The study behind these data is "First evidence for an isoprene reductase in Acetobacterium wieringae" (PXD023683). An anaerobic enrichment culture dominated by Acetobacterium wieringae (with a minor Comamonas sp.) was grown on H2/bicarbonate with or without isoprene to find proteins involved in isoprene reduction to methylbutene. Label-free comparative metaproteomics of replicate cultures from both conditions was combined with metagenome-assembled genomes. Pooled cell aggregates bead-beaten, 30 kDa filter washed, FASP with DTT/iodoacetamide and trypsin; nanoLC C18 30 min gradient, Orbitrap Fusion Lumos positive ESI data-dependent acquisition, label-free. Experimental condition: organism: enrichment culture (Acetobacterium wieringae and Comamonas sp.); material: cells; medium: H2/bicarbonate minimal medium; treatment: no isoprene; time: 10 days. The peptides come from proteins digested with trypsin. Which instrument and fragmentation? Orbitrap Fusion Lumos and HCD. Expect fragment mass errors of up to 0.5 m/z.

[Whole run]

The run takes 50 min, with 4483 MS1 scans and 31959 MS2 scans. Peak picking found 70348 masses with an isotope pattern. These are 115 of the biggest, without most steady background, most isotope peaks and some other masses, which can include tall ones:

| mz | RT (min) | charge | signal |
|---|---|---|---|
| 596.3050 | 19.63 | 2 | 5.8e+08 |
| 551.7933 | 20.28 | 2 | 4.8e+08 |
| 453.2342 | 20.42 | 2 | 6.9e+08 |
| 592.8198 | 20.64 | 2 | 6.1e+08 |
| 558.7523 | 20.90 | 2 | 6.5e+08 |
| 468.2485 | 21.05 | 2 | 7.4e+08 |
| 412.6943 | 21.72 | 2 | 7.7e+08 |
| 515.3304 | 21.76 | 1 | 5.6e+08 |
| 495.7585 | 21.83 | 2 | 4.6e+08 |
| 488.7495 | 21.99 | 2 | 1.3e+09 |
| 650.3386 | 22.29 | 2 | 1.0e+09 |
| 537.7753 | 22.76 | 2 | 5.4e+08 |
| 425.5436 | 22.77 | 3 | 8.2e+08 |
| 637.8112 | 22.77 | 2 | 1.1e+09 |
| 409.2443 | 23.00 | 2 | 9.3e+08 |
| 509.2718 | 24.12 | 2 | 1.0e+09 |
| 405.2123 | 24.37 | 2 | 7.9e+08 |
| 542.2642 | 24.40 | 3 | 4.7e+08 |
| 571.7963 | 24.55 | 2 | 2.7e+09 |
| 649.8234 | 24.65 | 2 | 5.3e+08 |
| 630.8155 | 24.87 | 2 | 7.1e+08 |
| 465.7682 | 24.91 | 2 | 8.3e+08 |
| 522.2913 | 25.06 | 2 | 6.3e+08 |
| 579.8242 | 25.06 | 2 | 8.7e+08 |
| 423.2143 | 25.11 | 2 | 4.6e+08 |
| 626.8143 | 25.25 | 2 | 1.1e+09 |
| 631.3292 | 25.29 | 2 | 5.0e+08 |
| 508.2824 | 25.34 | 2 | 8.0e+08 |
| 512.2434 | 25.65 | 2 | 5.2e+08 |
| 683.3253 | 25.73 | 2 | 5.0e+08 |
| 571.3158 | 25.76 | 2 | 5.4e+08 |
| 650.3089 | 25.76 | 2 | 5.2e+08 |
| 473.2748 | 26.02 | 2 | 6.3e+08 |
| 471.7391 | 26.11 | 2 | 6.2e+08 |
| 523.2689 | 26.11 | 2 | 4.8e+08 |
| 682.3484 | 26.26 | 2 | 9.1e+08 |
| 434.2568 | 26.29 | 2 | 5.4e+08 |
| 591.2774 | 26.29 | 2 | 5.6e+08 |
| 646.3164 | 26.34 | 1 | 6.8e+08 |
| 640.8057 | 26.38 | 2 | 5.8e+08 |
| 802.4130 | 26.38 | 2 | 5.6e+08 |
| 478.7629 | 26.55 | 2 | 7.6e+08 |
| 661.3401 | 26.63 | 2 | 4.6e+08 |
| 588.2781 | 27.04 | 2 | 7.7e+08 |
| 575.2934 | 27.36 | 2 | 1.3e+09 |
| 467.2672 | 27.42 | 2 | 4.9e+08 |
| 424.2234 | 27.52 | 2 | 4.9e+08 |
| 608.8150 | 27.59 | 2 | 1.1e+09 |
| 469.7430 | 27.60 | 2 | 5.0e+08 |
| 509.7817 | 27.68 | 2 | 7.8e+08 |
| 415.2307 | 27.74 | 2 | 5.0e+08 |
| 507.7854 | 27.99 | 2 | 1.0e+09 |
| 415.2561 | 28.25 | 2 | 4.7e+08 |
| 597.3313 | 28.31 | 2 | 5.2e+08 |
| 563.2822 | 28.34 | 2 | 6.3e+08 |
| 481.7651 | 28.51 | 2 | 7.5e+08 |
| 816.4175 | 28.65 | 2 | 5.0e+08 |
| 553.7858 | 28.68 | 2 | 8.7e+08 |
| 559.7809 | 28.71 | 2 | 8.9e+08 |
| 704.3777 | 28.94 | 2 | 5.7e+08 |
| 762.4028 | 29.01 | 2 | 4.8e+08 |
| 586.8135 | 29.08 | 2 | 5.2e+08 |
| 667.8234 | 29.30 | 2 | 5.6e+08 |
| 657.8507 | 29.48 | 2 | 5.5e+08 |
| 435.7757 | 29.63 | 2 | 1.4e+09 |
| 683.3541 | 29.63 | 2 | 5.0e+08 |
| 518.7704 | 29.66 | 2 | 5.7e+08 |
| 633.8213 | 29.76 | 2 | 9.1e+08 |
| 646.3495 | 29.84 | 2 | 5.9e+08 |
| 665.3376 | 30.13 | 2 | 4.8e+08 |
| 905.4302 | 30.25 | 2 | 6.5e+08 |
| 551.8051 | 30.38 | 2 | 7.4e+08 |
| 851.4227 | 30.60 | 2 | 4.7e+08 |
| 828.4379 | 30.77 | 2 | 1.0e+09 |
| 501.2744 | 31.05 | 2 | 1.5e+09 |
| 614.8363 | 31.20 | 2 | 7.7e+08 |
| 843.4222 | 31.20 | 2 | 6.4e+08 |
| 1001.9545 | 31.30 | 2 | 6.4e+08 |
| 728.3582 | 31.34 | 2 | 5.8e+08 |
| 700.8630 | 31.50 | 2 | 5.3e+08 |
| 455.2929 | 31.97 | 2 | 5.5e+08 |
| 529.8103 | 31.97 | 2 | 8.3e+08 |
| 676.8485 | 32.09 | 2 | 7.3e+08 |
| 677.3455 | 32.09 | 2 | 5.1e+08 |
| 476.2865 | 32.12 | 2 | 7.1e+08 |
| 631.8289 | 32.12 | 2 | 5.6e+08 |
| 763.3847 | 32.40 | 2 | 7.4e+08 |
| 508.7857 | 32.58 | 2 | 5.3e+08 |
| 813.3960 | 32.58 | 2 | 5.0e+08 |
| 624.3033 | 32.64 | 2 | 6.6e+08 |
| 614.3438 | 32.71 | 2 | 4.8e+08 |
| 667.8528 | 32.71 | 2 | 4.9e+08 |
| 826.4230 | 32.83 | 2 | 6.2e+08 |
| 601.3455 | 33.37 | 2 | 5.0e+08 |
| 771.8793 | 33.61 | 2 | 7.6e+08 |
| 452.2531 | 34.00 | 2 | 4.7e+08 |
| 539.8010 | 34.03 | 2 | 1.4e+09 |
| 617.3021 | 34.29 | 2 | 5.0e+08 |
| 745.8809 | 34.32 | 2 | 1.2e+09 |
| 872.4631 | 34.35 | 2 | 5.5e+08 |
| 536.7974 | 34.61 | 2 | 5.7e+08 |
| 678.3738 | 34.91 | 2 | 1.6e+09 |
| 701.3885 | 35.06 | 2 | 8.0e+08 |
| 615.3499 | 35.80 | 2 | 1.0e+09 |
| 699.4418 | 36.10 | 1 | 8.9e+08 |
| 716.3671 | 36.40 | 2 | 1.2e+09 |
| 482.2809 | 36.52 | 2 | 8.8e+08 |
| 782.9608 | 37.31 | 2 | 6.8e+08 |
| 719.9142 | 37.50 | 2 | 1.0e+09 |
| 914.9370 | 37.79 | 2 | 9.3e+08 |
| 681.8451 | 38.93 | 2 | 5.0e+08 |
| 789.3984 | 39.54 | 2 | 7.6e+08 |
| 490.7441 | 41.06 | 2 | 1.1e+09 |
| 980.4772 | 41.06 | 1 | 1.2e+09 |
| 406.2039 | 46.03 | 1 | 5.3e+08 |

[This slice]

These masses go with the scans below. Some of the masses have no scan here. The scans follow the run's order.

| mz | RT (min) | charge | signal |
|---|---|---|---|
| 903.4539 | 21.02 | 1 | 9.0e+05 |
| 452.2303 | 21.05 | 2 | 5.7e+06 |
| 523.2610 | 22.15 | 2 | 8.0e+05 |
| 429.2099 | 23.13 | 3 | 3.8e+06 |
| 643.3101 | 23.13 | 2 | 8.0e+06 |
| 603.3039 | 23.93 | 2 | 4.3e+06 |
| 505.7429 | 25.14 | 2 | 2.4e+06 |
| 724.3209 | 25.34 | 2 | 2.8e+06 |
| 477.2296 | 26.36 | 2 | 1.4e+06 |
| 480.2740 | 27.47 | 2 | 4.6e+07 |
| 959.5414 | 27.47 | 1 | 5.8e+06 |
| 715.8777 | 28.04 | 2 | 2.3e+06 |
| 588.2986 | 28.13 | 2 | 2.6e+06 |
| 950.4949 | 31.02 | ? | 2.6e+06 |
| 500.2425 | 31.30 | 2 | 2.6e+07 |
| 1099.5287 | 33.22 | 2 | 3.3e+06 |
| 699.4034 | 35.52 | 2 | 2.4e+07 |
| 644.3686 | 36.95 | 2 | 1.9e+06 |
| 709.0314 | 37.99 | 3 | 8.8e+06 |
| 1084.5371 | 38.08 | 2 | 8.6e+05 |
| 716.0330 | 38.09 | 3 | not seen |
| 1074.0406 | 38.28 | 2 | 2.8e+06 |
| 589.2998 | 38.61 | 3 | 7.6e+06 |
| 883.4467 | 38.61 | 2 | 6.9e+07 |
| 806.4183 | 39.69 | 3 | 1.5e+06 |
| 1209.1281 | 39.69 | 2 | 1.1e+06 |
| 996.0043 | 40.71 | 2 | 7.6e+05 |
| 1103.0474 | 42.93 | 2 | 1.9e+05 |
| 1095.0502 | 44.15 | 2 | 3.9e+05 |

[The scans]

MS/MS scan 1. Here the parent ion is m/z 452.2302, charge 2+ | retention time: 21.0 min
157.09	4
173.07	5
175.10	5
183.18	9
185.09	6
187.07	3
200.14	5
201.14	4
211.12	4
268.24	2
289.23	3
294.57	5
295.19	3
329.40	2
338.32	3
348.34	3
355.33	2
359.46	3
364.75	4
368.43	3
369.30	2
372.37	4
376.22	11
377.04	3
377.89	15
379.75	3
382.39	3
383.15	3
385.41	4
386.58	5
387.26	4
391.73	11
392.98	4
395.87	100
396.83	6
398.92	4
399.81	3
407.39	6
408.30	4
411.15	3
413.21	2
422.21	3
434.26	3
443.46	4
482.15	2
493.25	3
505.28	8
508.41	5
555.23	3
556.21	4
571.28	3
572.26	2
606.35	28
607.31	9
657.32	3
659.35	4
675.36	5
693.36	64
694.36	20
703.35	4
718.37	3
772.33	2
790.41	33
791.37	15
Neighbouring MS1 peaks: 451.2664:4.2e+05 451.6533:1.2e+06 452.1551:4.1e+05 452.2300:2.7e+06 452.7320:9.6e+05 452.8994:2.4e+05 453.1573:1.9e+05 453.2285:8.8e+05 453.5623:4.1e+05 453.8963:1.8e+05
Matches:
  IPSTESGGR | firm
Marked peaks:
m/z 395.87: y8 2+
m/z 693.36: y7
m/z 790.41: y8
m/z 606.35: y6
m/z 694.36: y7 13C
m/z 791.37: y8 13C
m/z 376.22: y4
m/z 607.31: y6 13C
m/z 183.18: a2
m/z 505.28: y5
m/z 675.36: y7-H2O
m/z 175.10: y1
m/z 211.12: b2
m/z 289.23: y3
m/z 377.04: y4 13C

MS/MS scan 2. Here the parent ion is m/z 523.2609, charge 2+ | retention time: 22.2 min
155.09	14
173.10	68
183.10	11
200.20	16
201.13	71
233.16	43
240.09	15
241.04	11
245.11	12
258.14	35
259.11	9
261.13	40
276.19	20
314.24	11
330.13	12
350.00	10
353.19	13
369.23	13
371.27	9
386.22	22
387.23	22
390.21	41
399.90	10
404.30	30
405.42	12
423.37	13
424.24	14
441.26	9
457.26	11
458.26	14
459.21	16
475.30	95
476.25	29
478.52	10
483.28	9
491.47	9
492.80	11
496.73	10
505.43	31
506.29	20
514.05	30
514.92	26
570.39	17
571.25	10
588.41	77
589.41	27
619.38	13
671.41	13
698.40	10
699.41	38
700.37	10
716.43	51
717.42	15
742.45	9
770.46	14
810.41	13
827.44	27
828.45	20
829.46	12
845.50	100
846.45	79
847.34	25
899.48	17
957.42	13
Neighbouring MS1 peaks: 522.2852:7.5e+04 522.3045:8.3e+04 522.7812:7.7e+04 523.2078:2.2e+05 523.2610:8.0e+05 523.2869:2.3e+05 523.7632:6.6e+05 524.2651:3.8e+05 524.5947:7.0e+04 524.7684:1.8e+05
Matches:
  AEEQLAQEK | firm
Marked peaks:
m/z 845.50: y7
m/z 475.30: y4
m/z 588.41: y5
m/z 201.13: b2
m/z 173.10: a2
m/z 716.43: y6
m/z 404.30: y3
m/z 476.25: y4 13C
m/z 589.41: y5 13C
m/z 827.44: y7-H2O
m/z 386.22: y3-H2O
m/z 276.19: y2
m/z 570.39: y5-H2O
m/z 899.48: b8
m/z 717.42: y6 13C
m/z 770.46: b7
m/z 458.26: b4
m/z 423.37: y7 2+
m/z 330.13: b3
m/z 457.26: y4-H2O
m/z 183.10: b2-H2O
m/z 698.40: y6-H2O
m/z 742.45: a7

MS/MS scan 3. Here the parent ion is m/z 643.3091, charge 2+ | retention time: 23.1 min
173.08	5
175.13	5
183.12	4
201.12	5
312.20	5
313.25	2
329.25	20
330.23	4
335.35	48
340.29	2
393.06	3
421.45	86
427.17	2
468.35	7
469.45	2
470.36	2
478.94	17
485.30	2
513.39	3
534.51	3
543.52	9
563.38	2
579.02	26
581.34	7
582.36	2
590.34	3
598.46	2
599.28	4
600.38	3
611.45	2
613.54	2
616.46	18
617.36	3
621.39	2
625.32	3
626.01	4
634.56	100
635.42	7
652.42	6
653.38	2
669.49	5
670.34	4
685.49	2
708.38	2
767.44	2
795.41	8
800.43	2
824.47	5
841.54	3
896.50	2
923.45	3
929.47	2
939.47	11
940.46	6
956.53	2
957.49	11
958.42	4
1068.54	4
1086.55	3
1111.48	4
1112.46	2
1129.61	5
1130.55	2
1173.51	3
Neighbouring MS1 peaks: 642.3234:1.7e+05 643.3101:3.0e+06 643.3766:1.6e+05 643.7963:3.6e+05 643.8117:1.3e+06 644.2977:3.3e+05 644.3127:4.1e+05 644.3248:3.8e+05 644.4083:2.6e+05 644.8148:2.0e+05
Matches:
  EAEDGDALRPGR | firm
Marked peaks:
m/z 634.56: parent-H2O 2+
m/z 421.45: y8 2+
m/z 335.35: y6 2+
m/z 579.02: y11 2+
m/z 329.25: y3
m/z 478.94: y9 2+
m/z 957.49: b9
m/z 939.47: b9-H2O or y9-NH3
m/z 543.52: y10 2+
m/z 581.34: y5-NH3
m/z 468.35: y4-NH3
m/z 652.42: y6-NH3
m/z 669.49: y6
m/z 175.13: y1
m/z 173.08: a2
m/z 201.12: b2
m/z 824.47: y8-NH3
m/z 599.28: b6-H2O
m/z 958.42: b9 13C
m/z 1068.54: y10-NH3
m/z 183.12: b2-H2O
m/z 1111.48: b11
m/z 841.54: y8
m/z 469.45: y4-NH3 13C
m/z 485.30: y4
m/z 767.44: y7-NH3
m/z 1112.46: b11 13C
m/z 598.46: y5
m/z 956.53: y9
m/z 653.38: y6-NH3 13C
m/z 427.17: b4-H2O
m/z 582.36: y5-NH3 13C

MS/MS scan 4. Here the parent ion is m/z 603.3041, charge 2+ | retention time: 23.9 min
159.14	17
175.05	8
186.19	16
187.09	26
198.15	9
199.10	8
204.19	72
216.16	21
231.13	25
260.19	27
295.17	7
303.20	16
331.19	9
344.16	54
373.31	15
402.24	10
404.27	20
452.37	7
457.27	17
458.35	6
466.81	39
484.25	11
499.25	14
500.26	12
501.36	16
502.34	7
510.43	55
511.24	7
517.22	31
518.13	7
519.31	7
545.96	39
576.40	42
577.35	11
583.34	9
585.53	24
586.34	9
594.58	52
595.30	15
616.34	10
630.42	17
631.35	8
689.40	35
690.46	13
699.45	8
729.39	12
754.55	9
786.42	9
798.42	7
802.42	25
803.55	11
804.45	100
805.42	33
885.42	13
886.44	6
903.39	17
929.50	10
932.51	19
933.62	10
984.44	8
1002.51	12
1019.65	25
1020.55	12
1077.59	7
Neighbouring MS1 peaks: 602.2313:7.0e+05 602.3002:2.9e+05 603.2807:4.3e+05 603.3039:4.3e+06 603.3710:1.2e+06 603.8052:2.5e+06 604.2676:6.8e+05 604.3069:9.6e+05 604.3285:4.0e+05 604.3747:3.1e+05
Matches:
  DASKDLGDTVGK | firm
Marked peaks:
m/z 804.45: y8
m/z 204.19: y2
m/z 510.43: y10 2+
m/z 344.16: b7 2+
m/z 594.58: parent-H2O 2+
m/z 576.40: y6
m/z 545.96: y11 2+
m/z 466.81: y9 2+
m/z 689.40: y7
m/z 805.42: y8 13C
m/z 517.22: b5
m/z 187.09: b2
m/z 802.42: b8
m/z 1019.65: y10
m/z 404.27: y4
m/z 932.51: y9
m/z 903.39: b9
m/z 159.14: a2
m/z 630.42: b6
m/z 303.20: y3
m/z 501.36: y5-H2O or y10-H2O 2+
m/z 186.19: y2-H2O
m/z 499.25: b5-H2O
m/z 885.42: b9-H2O
m/z 690.46: y7 13C
m/z 1020.55: y10 13C
m/z 1002.51: b10
m/z 803.55: b8 13C
m/z 577.35: y6 13C
m/z 402.24: b4
m/z 933.62: y9 13C
m/z 786.42: y8-H2O
m/z 984.44: b10-H2O
m/z 631.35: b6 13C
m/z 518.13: b5 13C
m/z 452.37: b9 2+
m/z 519.31: y5

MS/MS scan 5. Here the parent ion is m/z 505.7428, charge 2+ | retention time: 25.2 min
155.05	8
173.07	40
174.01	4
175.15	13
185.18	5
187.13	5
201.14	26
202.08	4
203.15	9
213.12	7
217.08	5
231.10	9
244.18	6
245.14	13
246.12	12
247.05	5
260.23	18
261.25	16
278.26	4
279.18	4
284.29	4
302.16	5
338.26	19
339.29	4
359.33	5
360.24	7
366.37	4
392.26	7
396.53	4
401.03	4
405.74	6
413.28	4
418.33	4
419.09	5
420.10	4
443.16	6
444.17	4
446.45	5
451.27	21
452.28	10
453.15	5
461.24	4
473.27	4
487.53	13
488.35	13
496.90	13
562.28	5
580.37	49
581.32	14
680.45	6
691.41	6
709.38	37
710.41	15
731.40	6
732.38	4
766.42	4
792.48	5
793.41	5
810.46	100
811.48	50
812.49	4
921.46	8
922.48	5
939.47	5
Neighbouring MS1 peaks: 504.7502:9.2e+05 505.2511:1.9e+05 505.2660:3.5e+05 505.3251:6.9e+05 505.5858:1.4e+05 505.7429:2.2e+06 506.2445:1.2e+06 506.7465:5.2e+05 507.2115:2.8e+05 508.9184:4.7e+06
Matches:
  AETEEIYR | firm
Marked peaks:
m/z 810.46: y6
m/z 811.48: y6 13C
m/z 580.37: y4
m/z 173.07: a2
m/z 709.38: y5
m/z 201.14: b2
m/z 451.27: y3
m/z 338.26: y2
m/z 710.41: y5 13C
m/z 581.32: y4 13C
m/z 496.90: parent-H2O 2+
m/z 175.15: y1
m/z 921.46: y7-H2O
m/z 691.41: y5-H2O
m/z 405.74: y6 2+
m/z 939.47: y7
m/z 302.16: b3
m/z 792.48: y6-H2O
m/z 562.28: y4-H2O
m/z 284.29: b3-H2O
m/z 413.28: b4-H2O

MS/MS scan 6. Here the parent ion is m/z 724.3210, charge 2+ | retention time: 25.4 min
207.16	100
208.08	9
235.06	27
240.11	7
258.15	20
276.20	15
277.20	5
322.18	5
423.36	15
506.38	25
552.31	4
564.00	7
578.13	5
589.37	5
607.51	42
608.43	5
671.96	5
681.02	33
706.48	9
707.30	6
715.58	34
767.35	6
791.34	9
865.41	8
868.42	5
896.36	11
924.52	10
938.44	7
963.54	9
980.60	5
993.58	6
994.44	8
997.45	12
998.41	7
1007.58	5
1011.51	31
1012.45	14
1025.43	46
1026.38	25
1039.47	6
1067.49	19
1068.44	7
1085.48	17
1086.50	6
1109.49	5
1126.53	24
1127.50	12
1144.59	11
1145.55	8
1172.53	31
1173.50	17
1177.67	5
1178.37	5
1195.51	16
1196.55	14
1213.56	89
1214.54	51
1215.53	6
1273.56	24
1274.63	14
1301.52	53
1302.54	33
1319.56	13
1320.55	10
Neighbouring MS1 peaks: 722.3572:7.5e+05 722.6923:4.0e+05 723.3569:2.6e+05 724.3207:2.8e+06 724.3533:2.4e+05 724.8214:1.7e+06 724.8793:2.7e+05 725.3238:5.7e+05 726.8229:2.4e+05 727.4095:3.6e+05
Matches:
  SFSDSSREEFEK | firm
Marked peaks:
m/z 207.16: a2
m/z 1213.56: y10
m/z 1301.52: b11
m/z 1214.54: y10 13C
m/z 1025.43: b9
m/z 607.51: y10 2+
m/z 715.58: parent-H2O 2+
m/z 1302.54: b11 13C
m/z 681.02: y11 2+
m/z 1172.53: b10
m/z 1011.51: y8
m/z 235.06: b2
m/z 1026.38: b9 13C
m/z 506.38: y8 2+
m/z 1273.56: a11
m/z 1126.53: y9
m/z 258.15: y2-H2O
m/z 1173.50: b10 13C
m/z 1195.51: y10-H2O
m/z 276.20: y2
m/z 423.36: y3
m/z 1012.45: y8 13C
m/z 1127.50: y9 13C
m/z 997.45: a9
m/z 896.36: b8
m/z 924.52: y7
m/z 994.44: y8-NH3
m/z 564.00: y9 2+
m/z 767.35: b7
m/z 993.58: y8-H2O
m/z 1109.49: y9-NH3
m/z 322.18: b3
m/z 868.42: a8
m/z 671.96: y11-H2O 2+
m/z 552.31: y4

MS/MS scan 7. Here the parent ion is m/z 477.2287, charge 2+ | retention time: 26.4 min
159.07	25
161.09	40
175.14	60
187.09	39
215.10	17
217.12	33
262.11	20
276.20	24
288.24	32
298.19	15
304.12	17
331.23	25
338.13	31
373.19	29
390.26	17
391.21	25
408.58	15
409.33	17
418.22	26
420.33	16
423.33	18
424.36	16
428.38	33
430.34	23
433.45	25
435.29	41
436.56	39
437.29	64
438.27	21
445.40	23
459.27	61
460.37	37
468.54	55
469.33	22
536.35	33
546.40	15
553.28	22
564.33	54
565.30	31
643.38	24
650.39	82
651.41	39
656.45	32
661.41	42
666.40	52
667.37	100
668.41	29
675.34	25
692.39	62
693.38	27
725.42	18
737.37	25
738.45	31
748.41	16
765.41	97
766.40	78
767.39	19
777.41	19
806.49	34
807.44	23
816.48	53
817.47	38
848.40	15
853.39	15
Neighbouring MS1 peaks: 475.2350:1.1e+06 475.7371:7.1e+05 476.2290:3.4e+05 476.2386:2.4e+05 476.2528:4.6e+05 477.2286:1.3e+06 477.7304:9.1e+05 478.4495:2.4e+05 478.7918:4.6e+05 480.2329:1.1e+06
Matches:
  M[Oxidation]NQEFIR | firm
Marked peaks:
m/z 692.39: y5
m/z 175.14: y1
m/z 468.54: parent-H2O 2+
m/z 564.33: y4
m/z 666.40: b5
m/z 435.29: y3
m/z 806.49: y6
m/z 288.24: y2
m/z 373.19: b3-NH3
m/z 693.38: y5 13C
m/z 418.22: y3-NH3
m/z 675.34: y5-NH3
m/z 807.44: y6 13C
m/z 262.11: b2
m/z 390.26: b3

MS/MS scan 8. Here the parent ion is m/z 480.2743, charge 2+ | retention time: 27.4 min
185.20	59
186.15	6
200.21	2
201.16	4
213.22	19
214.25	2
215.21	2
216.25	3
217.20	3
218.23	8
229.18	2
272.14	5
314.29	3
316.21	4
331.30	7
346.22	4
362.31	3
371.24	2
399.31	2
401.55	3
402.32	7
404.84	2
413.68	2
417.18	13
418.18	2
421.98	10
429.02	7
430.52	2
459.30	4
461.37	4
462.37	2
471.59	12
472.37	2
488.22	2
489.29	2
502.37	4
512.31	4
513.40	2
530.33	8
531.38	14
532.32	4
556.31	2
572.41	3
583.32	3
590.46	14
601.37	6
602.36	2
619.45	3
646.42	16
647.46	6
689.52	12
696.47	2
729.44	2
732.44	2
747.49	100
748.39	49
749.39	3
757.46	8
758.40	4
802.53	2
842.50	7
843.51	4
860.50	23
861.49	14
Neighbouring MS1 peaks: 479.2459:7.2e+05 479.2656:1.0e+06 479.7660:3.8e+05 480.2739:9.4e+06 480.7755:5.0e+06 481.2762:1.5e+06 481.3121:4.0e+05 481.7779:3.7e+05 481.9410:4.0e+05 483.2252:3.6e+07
Matches:
  VLTDEALAK | firm
Marked peaks:
m/z 747.49: y7
m/z 185.20: a2
m/z 748.39: y7 13C
m/z 860.50: y8
m/z 213.22: b2
m/z 646.42: y6
m/z 531.38: y5
m/z 861.49: y8 13C
m/z 471.59: parent-H2O 2+
m/z 421.98: y8-H2O 2+
m/z 530.33: a5
m/z 218.23: y2
m/z 402.32: y4
m/z 331.30: y3
m/z 842.50: y8-H2O
m/z 601.37: a6
m/z 647.46: y6 13C
m/z 532.32: y5 13C
m/z 201.16: y2-NH3
m/z 729.44: y7-H2O
m/z 200.21: y2-H2O

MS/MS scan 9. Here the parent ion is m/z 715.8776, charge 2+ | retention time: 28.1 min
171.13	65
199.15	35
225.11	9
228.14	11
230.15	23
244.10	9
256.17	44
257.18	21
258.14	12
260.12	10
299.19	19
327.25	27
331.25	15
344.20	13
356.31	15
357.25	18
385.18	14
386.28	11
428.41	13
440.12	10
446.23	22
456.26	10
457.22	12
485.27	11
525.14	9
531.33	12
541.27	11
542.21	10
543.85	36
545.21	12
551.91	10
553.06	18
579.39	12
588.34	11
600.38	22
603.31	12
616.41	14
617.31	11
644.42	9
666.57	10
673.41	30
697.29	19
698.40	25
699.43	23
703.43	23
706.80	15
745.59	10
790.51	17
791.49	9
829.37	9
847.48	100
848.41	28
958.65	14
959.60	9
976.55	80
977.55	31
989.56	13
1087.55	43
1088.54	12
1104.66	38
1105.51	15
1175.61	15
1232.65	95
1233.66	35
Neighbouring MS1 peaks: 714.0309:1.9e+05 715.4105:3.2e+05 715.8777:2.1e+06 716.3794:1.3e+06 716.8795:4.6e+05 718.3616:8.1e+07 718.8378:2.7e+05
Matches:
  VVGAQEGSSAVDAIK | firm
Marked peaks:
m/z 847.48: y9
m/z 1232.65: y13
m/z 976.55: y10
m/z 171.13: a2
m/z 256.17: b3
m/z 1087.55: y11-NH3
m/z 1104.66: y11
m/z 543.85: y11-H2O 2+
m/z 199.15: b2
m/z 1233.66: y13 13C
m/z 977.55: y10 13C
m/z 848.41: y9 13C
m/z 327.25: b4
m/z 703.43: y7
m/z 446.23: y4
m/z 299.19: a4
m/z 553.06: y11 2+
m/z 790.51: y8
m/z 331.25: y3
m/z 1105.51: y11 13C
m/z 706.80: parent-H2O 2+
m/z 1175.61: y12
m/z 616.41: y6
m/z 1088.54: y11-NH3 13C
m/z 228.14: a3
m/z 588.34: y12 2+
m/z 260.12: y2
m/z 666.57: y14 2+
m/z 791.49: y8 13C

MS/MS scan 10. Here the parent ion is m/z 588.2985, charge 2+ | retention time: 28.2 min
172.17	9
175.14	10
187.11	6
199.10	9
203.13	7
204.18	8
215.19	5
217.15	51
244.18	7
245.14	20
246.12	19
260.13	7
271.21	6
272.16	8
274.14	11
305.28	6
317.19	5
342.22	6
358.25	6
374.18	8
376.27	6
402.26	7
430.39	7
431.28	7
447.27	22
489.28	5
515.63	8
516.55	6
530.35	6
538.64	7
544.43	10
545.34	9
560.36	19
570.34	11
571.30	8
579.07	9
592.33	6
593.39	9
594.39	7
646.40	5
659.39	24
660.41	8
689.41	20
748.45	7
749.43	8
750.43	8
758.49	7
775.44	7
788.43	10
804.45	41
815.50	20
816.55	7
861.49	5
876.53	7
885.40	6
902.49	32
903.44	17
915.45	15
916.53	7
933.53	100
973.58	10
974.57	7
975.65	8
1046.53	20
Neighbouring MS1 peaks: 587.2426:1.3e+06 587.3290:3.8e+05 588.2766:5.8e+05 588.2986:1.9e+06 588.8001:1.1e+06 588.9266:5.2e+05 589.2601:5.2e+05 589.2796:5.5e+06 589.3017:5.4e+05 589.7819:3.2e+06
Matches:
  SDGTGVDIANVK | good
Marked peaks:
m/z 902.49: a10
m/z 659.39: y6
m/z 815.50: y8
m/z 544.43: y5
m/z 788.43: a9
m/z 973.58: y10
m/z 175.14: a2
m/z 660.41: y6 13C
m/z 431.28: y4
m/z 758.49: y7
m/z 203.13: b2
m/z 260.13: b3
m/z 974.57: y10 13C
m/z 342.22: y3-H2O
m/z 489.28: a6

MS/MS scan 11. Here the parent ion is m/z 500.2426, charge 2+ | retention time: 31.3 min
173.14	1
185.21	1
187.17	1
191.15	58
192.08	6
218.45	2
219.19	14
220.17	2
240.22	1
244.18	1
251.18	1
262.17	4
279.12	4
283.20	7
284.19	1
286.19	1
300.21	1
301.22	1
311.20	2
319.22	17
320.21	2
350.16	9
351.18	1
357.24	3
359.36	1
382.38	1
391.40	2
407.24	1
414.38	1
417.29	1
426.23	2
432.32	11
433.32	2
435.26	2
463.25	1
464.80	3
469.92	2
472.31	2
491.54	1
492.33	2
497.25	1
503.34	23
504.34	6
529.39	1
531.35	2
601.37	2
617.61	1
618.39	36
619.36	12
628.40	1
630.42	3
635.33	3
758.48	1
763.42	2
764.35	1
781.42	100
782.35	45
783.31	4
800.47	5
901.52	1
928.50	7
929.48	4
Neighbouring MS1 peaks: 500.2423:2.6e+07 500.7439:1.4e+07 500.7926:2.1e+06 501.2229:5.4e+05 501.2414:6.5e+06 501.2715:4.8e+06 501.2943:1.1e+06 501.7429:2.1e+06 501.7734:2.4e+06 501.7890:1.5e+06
Matches:
  AFYDALGDK | firm
Marked peaks:
m/z 781.42: y7
m/z 191.15: a2
m/z 782.35: y7 13C
m/z 618.39: y6
m/z 503.34: y5
m/z 319.22: y3
m/z 219.19: b2
m/z 619.36: y6 13C
m/z 432.32: y4
m/z 928.50: y8
m/z 504.34: y5 13C
m/z 929.48: y8 13C
m/z 262.17: y2
m/z 464.80: y8 2+
m/z 433.32: y4 13C
m/z 391.40: y7 2+
m/z 763.42: y7-H2O

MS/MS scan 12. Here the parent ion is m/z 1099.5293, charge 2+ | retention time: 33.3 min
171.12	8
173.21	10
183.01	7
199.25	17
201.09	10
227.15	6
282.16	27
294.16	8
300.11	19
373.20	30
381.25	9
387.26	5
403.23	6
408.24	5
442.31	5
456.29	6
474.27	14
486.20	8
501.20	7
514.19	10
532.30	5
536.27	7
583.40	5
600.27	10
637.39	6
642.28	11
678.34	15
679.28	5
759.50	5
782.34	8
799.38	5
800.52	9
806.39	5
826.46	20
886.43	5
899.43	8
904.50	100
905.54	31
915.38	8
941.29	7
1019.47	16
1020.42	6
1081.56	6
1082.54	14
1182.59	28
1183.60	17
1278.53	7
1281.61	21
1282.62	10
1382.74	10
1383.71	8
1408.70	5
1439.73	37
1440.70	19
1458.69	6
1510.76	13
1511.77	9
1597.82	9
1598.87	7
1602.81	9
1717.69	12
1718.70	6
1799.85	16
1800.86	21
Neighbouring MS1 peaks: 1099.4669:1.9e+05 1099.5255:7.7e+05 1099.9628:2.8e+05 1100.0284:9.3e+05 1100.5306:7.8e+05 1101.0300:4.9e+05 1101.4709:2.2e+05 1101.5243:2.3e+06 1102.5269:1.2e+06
Matches:
  VVTVSDSAGTVYDPEGFTPEK | firm
Marked peaks:
m/z 904.50: y8
m/z 1439.73: y13
m/z 905.54: y8 13C
m/z 373.20: y3
m/z 1182.59: y10
m/z 282.16: b3-H2O
m/z 1281.61: y11
m/z 1800.86: y17 13C
m/z 1440.70: y13 13C
m/z 300.11: b3
m/z 1183.60: y10 13C
m/z 199.25: b2
m/z 1799.85: y17
m/z 1019.47: y9
m/z 678.34: y6
m/z 474.27: y4
m/z 1510.76: y14
m/z 1382.74: y12
m/z 1282.62: y11 13C
m/z 1511.77: y14 13C
m/z 381.25: b4-H2O
m/z 1597.82: y15
m/z 899.43: b10-H2O
m/z 171.12: a2
m/z 1383.71: y12 13C
m/z 486.20: b5
m/z 1598.87: y15 13C
m/z 456.29: y4-H2O
m/z 1020.42: y9 13C
m/z 679.28: y6 13C
m/z 583.40: b6-H2O
m/z 759.50: b8
m/z 886.43: y8-H2O

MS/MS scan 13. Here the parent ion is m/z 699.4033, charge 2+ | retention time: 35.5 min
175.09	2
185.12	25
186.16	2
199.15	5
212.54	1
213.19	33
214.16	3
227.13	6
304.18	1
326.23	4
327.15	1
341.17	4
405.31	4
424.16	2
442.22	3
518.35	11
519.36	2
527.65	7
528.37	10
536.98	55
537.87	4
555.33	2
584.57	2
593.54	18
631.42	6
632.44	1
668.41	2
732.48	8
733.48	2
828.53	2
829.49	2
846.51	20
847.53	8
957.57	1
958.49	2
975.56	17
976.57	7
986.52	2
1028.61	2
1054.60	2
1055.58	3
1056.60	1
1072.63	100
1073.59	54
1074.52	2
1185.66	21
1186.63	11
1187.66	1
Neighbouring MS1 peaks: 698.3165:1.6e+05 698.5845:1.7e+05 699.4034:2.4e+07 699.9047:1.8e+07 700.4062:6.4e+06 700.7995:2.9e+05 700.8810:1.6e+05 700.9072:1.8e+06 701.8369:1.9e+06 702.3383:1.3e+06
Matches:
  VILPENTILTER | firm
Marked peaks:
m/z 1072.63: y9
m/z 536.98: y9 2+
m/z 1073.59: y9 13C
m/z 213.19: b2
m/z 185.12: a2
m/z 1185.66: y10
m/z 846.51: y7
m/z 593.54: y10 2+
m/z 975.56: y8
m/z 1186.63: y10 13C
m/z 518.35: y4
m/z 847.53: y7 13C
m/z 732.48: y6
m/z 631.42: y5
m/z 326.23: b3
m/z 1055.58: y9-NH3
m/z 829.49: y7-NH3
m/z 733.48: y6 13C
m/z 175.09: y1
m/z 519.36: y4 13C
m/z 1054.60: y9-H2O
m/z 828.53: y7-H2O
m/z 632.44: y5 13C
m/z 957.57: y8-H2O
m/z 1056.60: y9-NH3 13C
m/z 304.18: y2

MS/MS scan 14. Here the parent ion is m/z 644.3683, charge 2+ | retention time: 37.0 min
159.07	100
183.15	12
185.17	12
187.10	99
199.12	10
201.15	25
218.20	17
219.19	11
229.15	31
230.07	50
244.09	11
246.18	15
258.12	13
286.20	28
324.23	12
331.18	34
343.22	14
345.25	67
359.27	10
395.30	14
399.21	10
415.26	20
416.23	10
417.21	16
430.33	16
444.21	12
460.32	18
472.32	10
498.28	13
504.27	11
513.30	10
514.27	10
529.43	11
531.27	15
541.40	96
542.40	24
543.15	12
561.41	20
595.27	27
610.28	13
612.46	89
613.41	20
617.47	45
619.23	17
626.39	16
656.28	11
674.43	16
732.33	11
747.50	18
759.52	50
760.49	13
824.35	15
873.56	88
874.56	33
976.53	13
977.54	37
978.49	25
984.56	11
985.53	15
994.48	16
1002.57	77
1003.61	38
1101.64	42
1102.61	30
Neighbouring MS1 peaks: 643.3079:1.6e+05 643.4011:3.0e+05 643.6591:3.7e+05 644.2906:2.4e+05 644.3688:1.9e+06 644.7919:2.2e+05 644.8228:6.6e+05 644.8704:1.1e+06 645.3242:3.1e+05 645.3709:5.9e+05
Matches:
  SVVENFAPILAK | firm
Marked peaks:
m/z 159.07: a2
m/z 187.10: b2
m/z 541.40: y5
m/z 612.46: y6
m/z 873.56: y8
m/z 1002.57: y9
m/z 759.52: y7
m/z 1101.64: y10
m/z 1003.61: y9 13C
m/z 331.18: y3
m/z 874.56: y8 13C
m/z 1102.61: y10 13C
m/z 286.20: b3
m/z 201.15: y2-NH3
m/z 542.40: y5 13C
m/z 613.41: y6 13C
m/z 415.26: b4
m/z 747.50: b7
m/z 218.20: y2
m/z 985.53: y9-NH3
m/z 760.49: y7 13C
m/z 258.12: a3
m/z 444.21: y4
m/z 984.56: y9-H2O
m/z 529.43: b5

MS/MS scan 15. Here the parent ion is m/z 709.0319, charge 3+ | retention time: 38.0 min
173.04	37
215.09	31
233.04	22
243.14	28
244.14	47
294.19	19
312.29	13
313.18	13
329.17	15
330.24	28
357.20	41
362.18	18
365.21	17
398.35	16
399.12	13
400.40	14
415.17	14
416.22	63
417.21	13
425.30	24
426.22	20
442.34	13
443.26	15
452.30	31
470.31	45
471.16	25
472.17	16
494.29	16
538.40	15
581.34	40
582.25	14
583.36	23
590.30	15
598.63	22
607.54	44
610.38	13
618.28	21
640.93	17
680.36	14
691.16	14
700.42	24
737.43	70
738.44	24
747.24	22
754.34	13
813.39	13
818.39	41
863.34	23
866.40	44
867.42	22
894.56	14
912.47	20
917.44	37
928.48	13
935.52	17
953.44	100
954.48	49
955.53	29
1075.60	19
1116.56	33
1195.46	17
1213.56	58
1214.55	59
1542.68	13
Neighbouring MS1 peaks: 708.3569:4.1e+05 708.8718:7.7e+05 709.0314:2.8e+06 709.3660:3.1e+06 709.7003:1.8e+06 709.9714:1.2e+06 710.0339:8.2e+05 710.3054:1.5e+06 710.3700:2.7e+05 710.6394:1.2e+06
Matches:
  TAALLIGTGNPYSEGVSEAFK | firm
Marked peaks:
m/z 953.44: y9
m/z 737.43: y7
m/z 1213.56: y11
m/z 954.48: y9 13C
m/z 244.14: b3
m/z 470.31: b5
m/z 607.54: y11 2+
m/z 866.40: y8
m/z 357.20: b4
m/z 581.34: y5
m/z 173.04: b2
m/z 1116.56: y10
m/z 452.30: b5-H2O
m/z 738.44: y7 13C
m/z 583.36: b6
m/z 867.42: y8 13C
m/z 912.47: b10
m/z 294.19: y2
m/z 365.21: y3
m/z 935.52: y9-H2O
m/z 494.29: y4
m/z 680.36: y6
m/z 582.25: y5 13C
m/z 442.34: a5
m/z 1542.68: y15

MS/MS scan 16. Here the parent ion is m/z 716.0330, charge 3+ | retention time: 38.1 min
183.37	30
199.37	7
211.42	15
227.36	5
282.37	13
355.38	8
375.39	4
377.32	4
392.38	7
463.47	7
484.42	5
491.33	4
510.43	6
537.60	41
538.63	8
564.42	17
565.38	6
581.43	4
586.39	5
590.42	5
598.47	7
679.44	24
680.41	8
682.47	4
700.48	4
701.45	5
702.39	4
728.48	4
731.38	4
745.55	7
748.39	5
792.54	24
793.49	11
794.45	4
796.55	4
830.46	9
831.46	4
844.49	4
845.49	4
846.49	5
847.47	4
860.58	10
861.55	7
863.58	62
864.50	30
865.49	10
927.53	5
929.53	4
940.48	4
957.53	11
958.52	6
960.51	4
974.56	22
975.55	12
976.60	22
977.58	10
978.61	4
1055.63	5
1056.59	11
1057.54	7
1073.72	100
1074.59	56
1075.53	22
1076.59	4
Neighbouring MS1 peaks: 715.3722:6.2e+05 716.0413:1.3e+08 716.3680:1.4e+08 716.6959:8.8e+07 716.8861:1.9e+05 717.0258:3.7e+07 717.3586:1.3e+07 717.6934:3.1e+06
Matches:
  ILQENFDNVPIALDTANMK | tentative
  LLQENFDNVPIALDTANMK | tentative
The I/L forms fit the peaks equally well.
Marked peaks for the first candidate:
m/z 1073.72: y10
m/z 863.58: y8
m/z 1074.59: y10 13C
m/z 537.60: y10 2+ or b9 2+
m/z 864.50: y8 13C
m/z 679.44: y6
m/z 792.54: y7
m/z 976.60: y9
m/z 974.56: b8
m/z 564.42: y5
m/z 975.55: b8 13C
m/z 1056.59: b9-NH3 or y10-NH3
m/z 793.49: y7 13C
m/z 957.53: b8-NH3
m/z 860.58: b7
m/z 977.58: y9 13C
m/z 355.38: b3
m/z 680.41: y6 13C
m/z 392.38: y3
m/z 598.47: b5
m/z 745.55: b6
m/z 861.55: b7 13C
m/z 463.47: y4
m/z 199.37: a2
m/z 958.52: b8-NH3 13C
m/z 565.38: y5 13C
m/z 484.42: b4
m/z 227.36: b2
m/z 701.45: y13 2+
m/z 846.49: y8-NH3
m/z 728.48: b6-NH3
m/z 581.43: b5-NH3
m/z 960.51: y17 2+

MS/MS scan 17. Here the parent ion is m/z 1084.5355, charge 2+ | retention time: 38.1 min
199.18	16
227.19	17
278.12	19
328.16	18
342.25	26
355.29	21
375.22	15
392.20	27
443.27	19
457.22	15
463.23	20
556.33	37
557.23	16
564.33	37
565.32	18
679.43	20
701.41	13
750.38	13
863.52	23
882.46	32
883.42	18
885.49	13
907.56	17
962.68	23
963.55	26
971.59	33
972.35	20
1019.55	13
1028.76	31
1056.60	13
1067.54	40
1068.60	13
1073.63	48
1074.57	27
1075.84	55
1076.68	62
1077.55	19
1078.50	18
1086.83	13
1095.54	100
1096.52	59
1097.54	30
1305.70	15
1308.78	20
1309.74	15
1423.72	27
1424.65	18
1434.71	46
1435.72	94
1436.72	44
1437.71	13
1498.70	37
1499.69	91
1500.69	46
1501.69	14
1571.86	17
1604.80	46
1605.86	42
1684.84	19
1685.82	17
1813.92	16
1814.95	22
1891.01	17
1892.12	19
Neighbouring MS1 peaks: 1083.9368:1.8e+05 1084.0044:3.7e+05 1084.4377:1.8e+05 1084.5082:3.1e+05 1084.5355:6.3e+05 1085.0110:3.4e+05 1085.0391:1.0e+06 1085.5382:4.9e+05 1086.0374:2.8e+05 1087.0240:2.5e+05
Matches:
  ILQENFDNVPIALDTANMK, carrying a sodium ion in place of a proton (+21.982 Da) at an undetermined site | tentative
  LLQENFDNVPIALDTANMK + a sodium ion in place of a proton (+21.982 Da) (site open) | tentative
The I/L forms fit the peaks equally well.
Marked peaks for the first candidate:
m/z 1095.54: b9
m/z 1096.52: b9 13C
m/z 1075.84: parent-H2O 2+
m/z 1073.63: y10
m/z 1604.80: b14
m/z 1605.86: b14 13C
m/z 564.33: y5
m/z 971.59: y17 2+
m/z 882.46: b7
m/z 1074.57: y10 13C
m/z 1423.72: y13
m/z 392.20: y3
m/z 962.68: y17-H2O 2+
m/z 863.52: y8
m/z 1814.95: y16 13C
m/z 355.29: b3
m/z 463.23: y4
m/z 679.43: y6
m/z 1892.12: b17 13C
m/z 1684.84: y15
m/z 278.12: y2
m/z 565.32: y5 13C
m/z 1424.65: y13 13C
m/z 883.42: b7 13C
m/z 227.19: b2
m/z 907.56: y16 2+
m/z 1685.82: y15 13C
m/z 1891.01: b17
m/z 1813.92: y16
m/z 199.18: a2
m/z 1305.70: b11
m/z 375.22: y3-NH3
m/z 1056.60: y10-NH3

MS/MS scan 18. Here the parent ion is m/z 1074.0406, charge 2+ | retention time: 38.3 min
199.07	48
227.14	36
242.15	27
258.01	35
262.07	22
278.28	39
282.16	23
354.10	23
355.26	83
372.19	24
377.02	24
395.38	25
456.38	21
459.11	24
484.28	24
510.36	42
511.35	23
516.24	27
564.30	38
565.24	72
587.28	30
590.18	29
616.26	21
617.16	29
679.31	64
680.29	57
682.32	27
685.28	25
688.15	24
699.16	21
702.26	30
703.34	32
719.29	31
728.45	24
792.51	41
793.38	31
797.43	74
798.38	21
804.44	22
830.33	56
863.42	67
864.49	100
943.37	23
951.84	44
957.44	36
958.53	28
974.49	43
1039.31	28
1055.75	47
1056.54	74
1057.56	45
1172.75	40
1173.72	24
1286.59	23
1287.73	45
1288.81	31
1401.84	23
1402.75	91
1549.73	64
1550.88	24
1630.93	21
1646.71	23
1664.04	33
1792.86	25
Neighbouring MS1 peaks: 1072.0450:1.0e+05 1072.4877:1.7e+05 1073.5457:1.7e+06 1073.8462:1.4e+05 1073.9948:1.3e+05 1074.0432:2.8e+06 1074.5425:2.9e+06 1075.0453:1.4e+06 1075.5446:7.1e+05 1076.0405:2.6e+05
Matches:
  ILQENFDNVPIALDTAN[Deamidated]MK | fair
Marked peaks:
m/z 864.49: y8
m/z 1402.75: y13
m/z 355.26: b3
m/z 1056.54: b9-NH3 or y10-H2O
m/z 565.24: y5
m/z 1549.73: y14
m/z 199.07: a2
m/z 1287.73: y12
m/z 974.49: b8
m/z 278.28: y2
m/z 957.44: b8-NH3
m/z 227.14: b2
m/z 1288.81: y12 13C
m/z 587.28: y11 2+
m/z 958.53: b8-NH3 13C
m/z 1792.86: y16
m/z 484.28: b4
m/z 1550.88: y14 13C
m/z 728.45: b6-NH3
m/z 1646.71: y15-NH3
m/z 456.38: a4

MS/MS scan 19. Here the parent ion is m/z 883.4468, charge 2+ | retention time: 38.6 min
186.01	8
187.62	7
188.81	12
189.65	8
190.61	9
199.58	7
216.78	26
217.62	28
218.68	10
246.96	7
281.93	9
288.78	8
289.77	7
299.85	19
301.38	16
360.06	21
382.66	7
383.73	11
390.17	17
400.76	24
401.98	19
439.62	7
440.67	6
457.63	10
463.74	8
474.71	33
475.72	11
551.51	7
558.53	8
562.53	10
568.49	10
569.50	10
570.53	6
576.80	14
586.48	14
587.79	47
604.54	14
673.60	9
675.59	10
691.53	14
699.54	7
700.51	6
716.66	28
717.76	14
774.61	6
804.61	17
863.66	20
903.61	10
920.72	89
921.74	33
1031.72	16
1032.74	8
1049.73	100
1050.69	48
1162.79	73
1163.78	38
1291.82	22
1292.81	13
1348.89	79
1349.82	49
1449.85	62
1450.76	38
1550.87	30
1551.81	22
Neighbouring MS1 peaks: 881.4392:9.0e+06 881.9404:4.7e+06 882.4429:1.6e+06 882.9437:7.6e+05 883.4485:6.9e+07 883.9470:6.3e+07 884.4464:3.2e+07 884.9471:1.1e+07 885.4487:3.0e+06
Matches:
  NTTTGEIEGFEIDLVK | firm
Marked peaks:
m/z 1049.73: y9
m/z 920.72: y8
m/z 1348.89: y12
m/z 1162.79: y10
m/z 1449.85: y13
m/z 1349.82: y12 13C
m/z 1163.78: y10 13C
m/z 1450.76: y13 13C
m/z 921.74: y8 13C
m/z 1550.87: y14
m/z 716.66: y6
m/z 1291.82: y11
m/z 1551.81: y14 13C
m/z 863.66: y7
m/z 1031.72: y9-H2O
m/z 717.76: y6 13C
m/z 604.54: b6
m/z 586.48: b6-H2O
m/z 1292.81: b12
m/z 903.61: b9

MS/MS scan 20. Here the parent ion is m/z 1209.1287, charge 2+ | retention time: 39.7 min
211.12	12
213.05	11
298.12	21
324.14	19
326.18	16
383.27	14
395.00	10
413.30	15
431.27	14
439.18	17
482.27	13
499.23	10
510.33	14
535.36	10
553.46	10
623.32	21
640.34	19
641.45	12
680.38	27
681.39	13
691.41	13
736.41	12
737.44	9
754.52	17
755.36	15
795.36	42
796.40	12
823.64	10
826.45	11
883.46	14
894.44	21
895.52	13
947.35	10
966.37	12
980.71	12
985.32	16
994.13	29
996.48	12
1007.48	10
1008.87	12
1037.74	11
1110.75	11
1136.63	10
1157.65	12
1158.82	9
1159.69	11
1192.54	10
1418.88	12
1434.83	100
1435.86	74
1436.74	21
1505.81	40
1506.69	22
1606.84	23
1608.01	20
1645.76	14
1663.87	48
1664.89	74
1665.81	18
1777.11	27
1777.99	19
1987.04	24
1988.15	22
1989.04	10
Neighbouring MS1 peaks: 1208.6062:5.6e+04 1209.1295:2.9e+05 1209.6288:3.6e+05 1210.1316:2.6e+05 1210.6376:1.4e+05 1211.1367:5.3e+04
Matches:
  ETISPLLGTAPSNELVDQIYEK | firm
Marked peaks:
m/z 1434.83: y12
m/z 1435.86: y12 13C
m/z 1663.87: y15
m/z 795.36: y6
m/z 1505.81: y13
m/z 994.13: y18 2+
m/z 680.38: y5
m/z 1987.04: y18
m/z 1606.84: y14
m/z 1506.69: y13 13C
m/z 1988.15: y18 13C
m/z 623.32: b6-H2O
m/z 894.44: y7 or b9-H2O
m/z 1608.01: y14 13C
m/z 439.18: y3
m/z 754.52: b7
m/z 326.18: b3-H2O
m/z 413.30: b4-H2O
m/z 510.33: b5-H2O
m/z 431.27: b4
m/z 1645.76: y15-H2O
m/z 681.39: y5 13C
m/z 796.40: y6 13C
m/z 736.41: b7-H2O
m/z 1037.74: y19 2+
m/z 213.05: b2-H2O
m/z 1136.63: y9
m/z 823.64: y15-H2O 2+
m/z 535.36: y4-NH3
m/z 1007.48: y8

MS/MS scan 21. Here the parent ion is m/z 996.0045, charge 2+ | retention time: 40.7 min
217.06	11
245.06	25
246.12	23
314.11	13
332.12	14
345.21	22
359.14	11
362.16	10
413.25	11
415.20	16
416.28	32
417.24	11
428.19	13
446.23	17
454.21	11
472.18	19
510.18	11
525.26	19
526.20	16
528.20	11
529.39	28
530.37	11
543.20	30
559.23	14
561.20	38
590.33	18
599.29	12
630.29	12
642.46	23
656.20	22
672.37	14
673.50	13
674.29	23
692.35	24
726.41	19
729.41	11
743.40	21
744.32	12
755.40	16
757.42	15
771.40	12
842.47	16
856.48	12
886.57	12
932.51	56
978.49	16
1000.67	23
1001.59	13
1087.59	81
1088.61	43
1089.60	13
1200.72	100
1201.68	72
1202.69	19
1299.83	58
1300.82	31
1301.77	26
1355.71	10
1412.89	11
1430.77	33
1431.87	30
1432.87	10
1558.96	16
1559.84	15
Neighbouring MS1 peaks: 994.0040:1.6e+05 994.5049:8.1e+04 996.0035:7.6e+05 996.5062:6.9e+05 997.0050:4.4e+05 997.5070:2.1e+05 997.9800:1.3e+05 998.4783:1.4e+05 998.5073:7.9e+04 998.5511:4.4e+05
Matches:
  DESTGAMVLSNEDILAVVK | firm
Marked peaks:
m/z 1200.72: y11
m/z 1087.59: y10
m/z 1201.68: y11 13C
m/z 1299.83: y12
m/z 1088.61: y10 13C
m/z 561.20: b6
m/z 1430.77: y13
m/z 416.28: y4
m/z 1300.82: y12 13C
m/z 1431.87: y13 13C
m/z 543.20: b6-H2O
m/z 529.39: y5
m/z 245.06: b2
m/z 692.35: b7
m/z 642.46: y6
m/z 674.29: b7-H2O
m/z 1000.67: y9
m/z 345.21: y3
m/z 472.18: b5-H2O
m/z 415.20: b4-H2O
m/z 1558.96: y15
m/z 757.42: y7
m/z 1559.84: y15 13C
m/z 332.12: b3
m/z 1001.59: y9 13C
m/z 314.11: b3-H2O
m/z 886.57: y8
m/z 217.06: a2
m/z 417.24: y4 13C
m/z 530.37: y5 13C

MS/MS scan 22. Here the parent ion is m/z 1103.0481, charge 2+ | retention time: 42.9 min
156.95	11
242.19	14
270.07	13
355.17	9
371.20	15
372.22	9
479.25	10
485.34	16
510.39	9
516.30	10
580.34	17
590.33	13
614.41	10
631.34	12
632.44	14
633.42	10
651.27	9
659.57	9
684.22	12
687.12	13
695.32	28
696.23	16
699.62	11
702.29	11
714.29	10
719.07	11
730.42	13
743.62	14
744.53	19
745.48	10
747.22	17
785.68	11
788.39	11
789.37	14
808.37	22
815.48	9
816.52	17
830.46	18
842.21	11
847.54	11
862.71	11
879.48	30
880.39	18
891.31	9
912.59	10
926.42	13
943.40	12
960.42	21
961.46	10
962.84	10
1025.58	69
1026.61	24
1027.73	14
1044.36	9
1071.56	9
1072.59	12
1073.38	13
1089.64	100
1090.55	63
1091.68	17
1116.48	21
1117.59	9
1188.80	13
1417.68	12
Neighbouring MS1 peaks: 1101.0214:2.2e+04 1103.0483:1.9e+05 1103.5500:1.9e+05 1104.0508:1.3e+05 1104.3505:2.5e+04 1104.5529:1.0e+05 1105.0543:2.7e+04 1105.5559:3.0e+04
Matches:
  [Carbamyl]-ILQENFDNVPIALDTANM[Oxidation]K | tentative
  [Carbamyl]-LLQENFDNVPIALDTANM[Oxidation]K | tentative
The I/L forms fit the peaks equally well.
Marked peaks for the first candidate:
m/z 1089.64: y10
m/z 1090.55: y10 13C
m/z 879.48: y8
m/z 695.32: y6
m/z 808.37: y7
m/z 1116.48: b9
m/z 880.39: y8 13C
m/z 580.34: y5
m/z 696.23: y6 13C
m/z 242.19: a2
m/z 270.07: b2
m/z 1188.80: y11
m/z 1417.68: y13
m/z 1072.59: y10-NH3
m/z 788.39: b6
m/z 479.25: y4
m/z 1117.59: b9 13C
m/z 1071.56: y10-H2O

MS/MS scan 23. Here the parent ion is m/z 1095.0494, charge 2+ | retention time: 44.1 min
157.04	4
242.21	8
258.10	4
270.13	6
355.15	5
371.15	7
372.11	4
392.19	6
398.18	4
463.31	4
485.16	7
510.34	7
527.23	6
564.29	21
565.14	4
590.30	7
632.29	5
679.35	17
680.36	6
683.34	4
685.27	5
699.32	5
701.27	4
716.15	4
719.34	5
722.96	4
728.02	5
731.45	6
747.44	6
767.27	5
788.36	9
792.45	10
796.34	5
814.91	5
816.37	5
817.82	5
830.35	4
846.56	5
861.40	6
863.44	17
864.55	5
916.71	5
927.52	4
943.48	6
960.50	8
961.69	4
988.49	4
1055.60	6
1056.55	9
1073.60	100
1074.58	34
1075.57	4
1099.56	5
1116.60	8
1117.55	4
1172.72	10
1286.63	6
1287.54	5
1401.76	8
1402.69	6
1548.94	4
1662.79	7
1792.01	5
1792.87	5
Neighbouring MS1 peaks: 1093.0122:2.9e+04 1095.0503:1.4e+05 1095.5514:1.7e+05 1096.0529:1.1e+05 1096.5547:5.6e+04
Matches:
  [Carbamyl]-ILQENFDNVPIALDTANMK | tentative
  [Carbamyl]-LLQENFDNVPIALDTANMK | tentative
The I/L forms fit the peaks equally well.
Marked peaks for the first candidate:
m/z 1073.60: y10
m/z 1074.58: y10 13C
m/z 564.29: y5
m/z 863.44: y8
m/z 679.35: y6
m/z 1172.72: y11
m/z 792.45: y7
m/z 788.36: b6
m/z 1056.55: y10-NH3
m/z 960.50: y17 2+
m/z 242.21: a2
m/z 1401.76: y13
m/z 1116.60: b9
m/z 1662.79: y15
m/z 510.34: b4-NH3
m/z 1286.63: y12
m/z 680.36: y6 13C
m/z 1055.60: y10-H2O
m/z 392.19: y3
m/z 1402.69: y13 13C
m/z 527.23: b4
m/z 270.13: b2
m/z 864.55: y8 13C
m/z 1792.01: y16
m/z 1287.54: y12 13C
m/z 1792.87: y16 13C
m/z 1099.56: b9-NH3
m/z 463.31: y4
m/z 398.18: b3
m/z 1117.55: b9 13C
m/z 1548.94: y14
m/z 565.14: y5 13C
m/z 157.04: b1

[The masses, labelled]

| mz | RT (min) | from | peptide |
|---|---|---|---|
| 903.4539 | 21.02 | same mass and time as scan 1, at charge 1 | IPSTESGGR |
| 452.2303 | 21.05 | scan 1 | IPSTESGGR |
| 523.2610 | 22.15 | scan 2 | AEEQLAQEK |
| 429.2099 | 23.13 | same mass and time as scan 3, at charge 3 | EAEDGDALRPGR |
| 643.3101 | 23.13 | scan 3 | EAEDGDALRPGR |
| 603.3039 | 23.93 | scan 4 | DASKDLGDTVGK |
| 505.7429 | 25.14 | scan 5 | AETEEIYR |
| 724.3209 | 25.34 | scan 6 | SFSDSSREEFEK |
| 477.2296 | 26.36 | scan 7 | M[Oxidation]NQEFIR |
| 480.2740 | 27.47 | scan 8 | VLTDEALAK |
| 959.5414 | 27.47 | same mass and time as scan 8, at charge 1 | VLTDEALAK |
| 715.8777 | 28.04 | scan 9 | VVGAQEGSSAVDAIK |
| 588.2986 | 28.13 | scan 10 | SDGTGVDIANVK |
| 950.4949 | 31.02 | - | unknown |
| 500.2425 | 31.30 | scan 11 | AFYDALGDK |
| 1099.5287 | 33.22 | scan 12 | VVTVSDSAGTVYDPEGFTPEK |
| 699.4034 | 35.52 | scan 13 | VILPENTILTER |
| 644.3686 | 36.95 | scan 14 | SVVENFAPILAK |
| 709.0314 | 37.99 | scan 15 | TAALLIGTGNPYSEGVSEAFK |
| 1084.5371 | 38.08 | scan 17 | ILQENFDNVPIALDTANMK with a sodium ion in place of a proton (+21.982 Da) (unlocalised) (I or L uncertain) |
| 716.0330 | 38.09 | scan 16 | ILQENFDNVPIALDTANMK (I or L uncertain) |
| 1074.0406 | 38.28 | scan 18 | ILQENFDNVPIALDTAN[Deamidated]MK (uncertain) |
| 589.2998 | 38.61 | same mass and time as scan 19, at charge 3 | NTTTGEIEGFEIDLVK |
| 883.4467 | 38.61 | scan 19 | NTTTGEIEGFEIDLVK |
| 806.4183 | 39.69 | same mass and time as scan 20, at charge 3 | ETISPLLGTAPSNELVDQIYEK |
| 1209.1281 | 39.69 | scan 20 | ETISPLLGTAPSNELVDQIYEK |
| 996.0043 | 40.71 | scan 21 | DESTGAMVLSNEDILAVVK |
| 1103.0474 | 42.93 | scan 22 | [Carbamyl]-ILQENFDNVPIALDTANM[Oxidation]K (I or L uncertain) |
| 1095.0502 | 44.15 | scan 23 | [Carbamyl]-ILQENFDNVPIALDTANMK (only a guess) |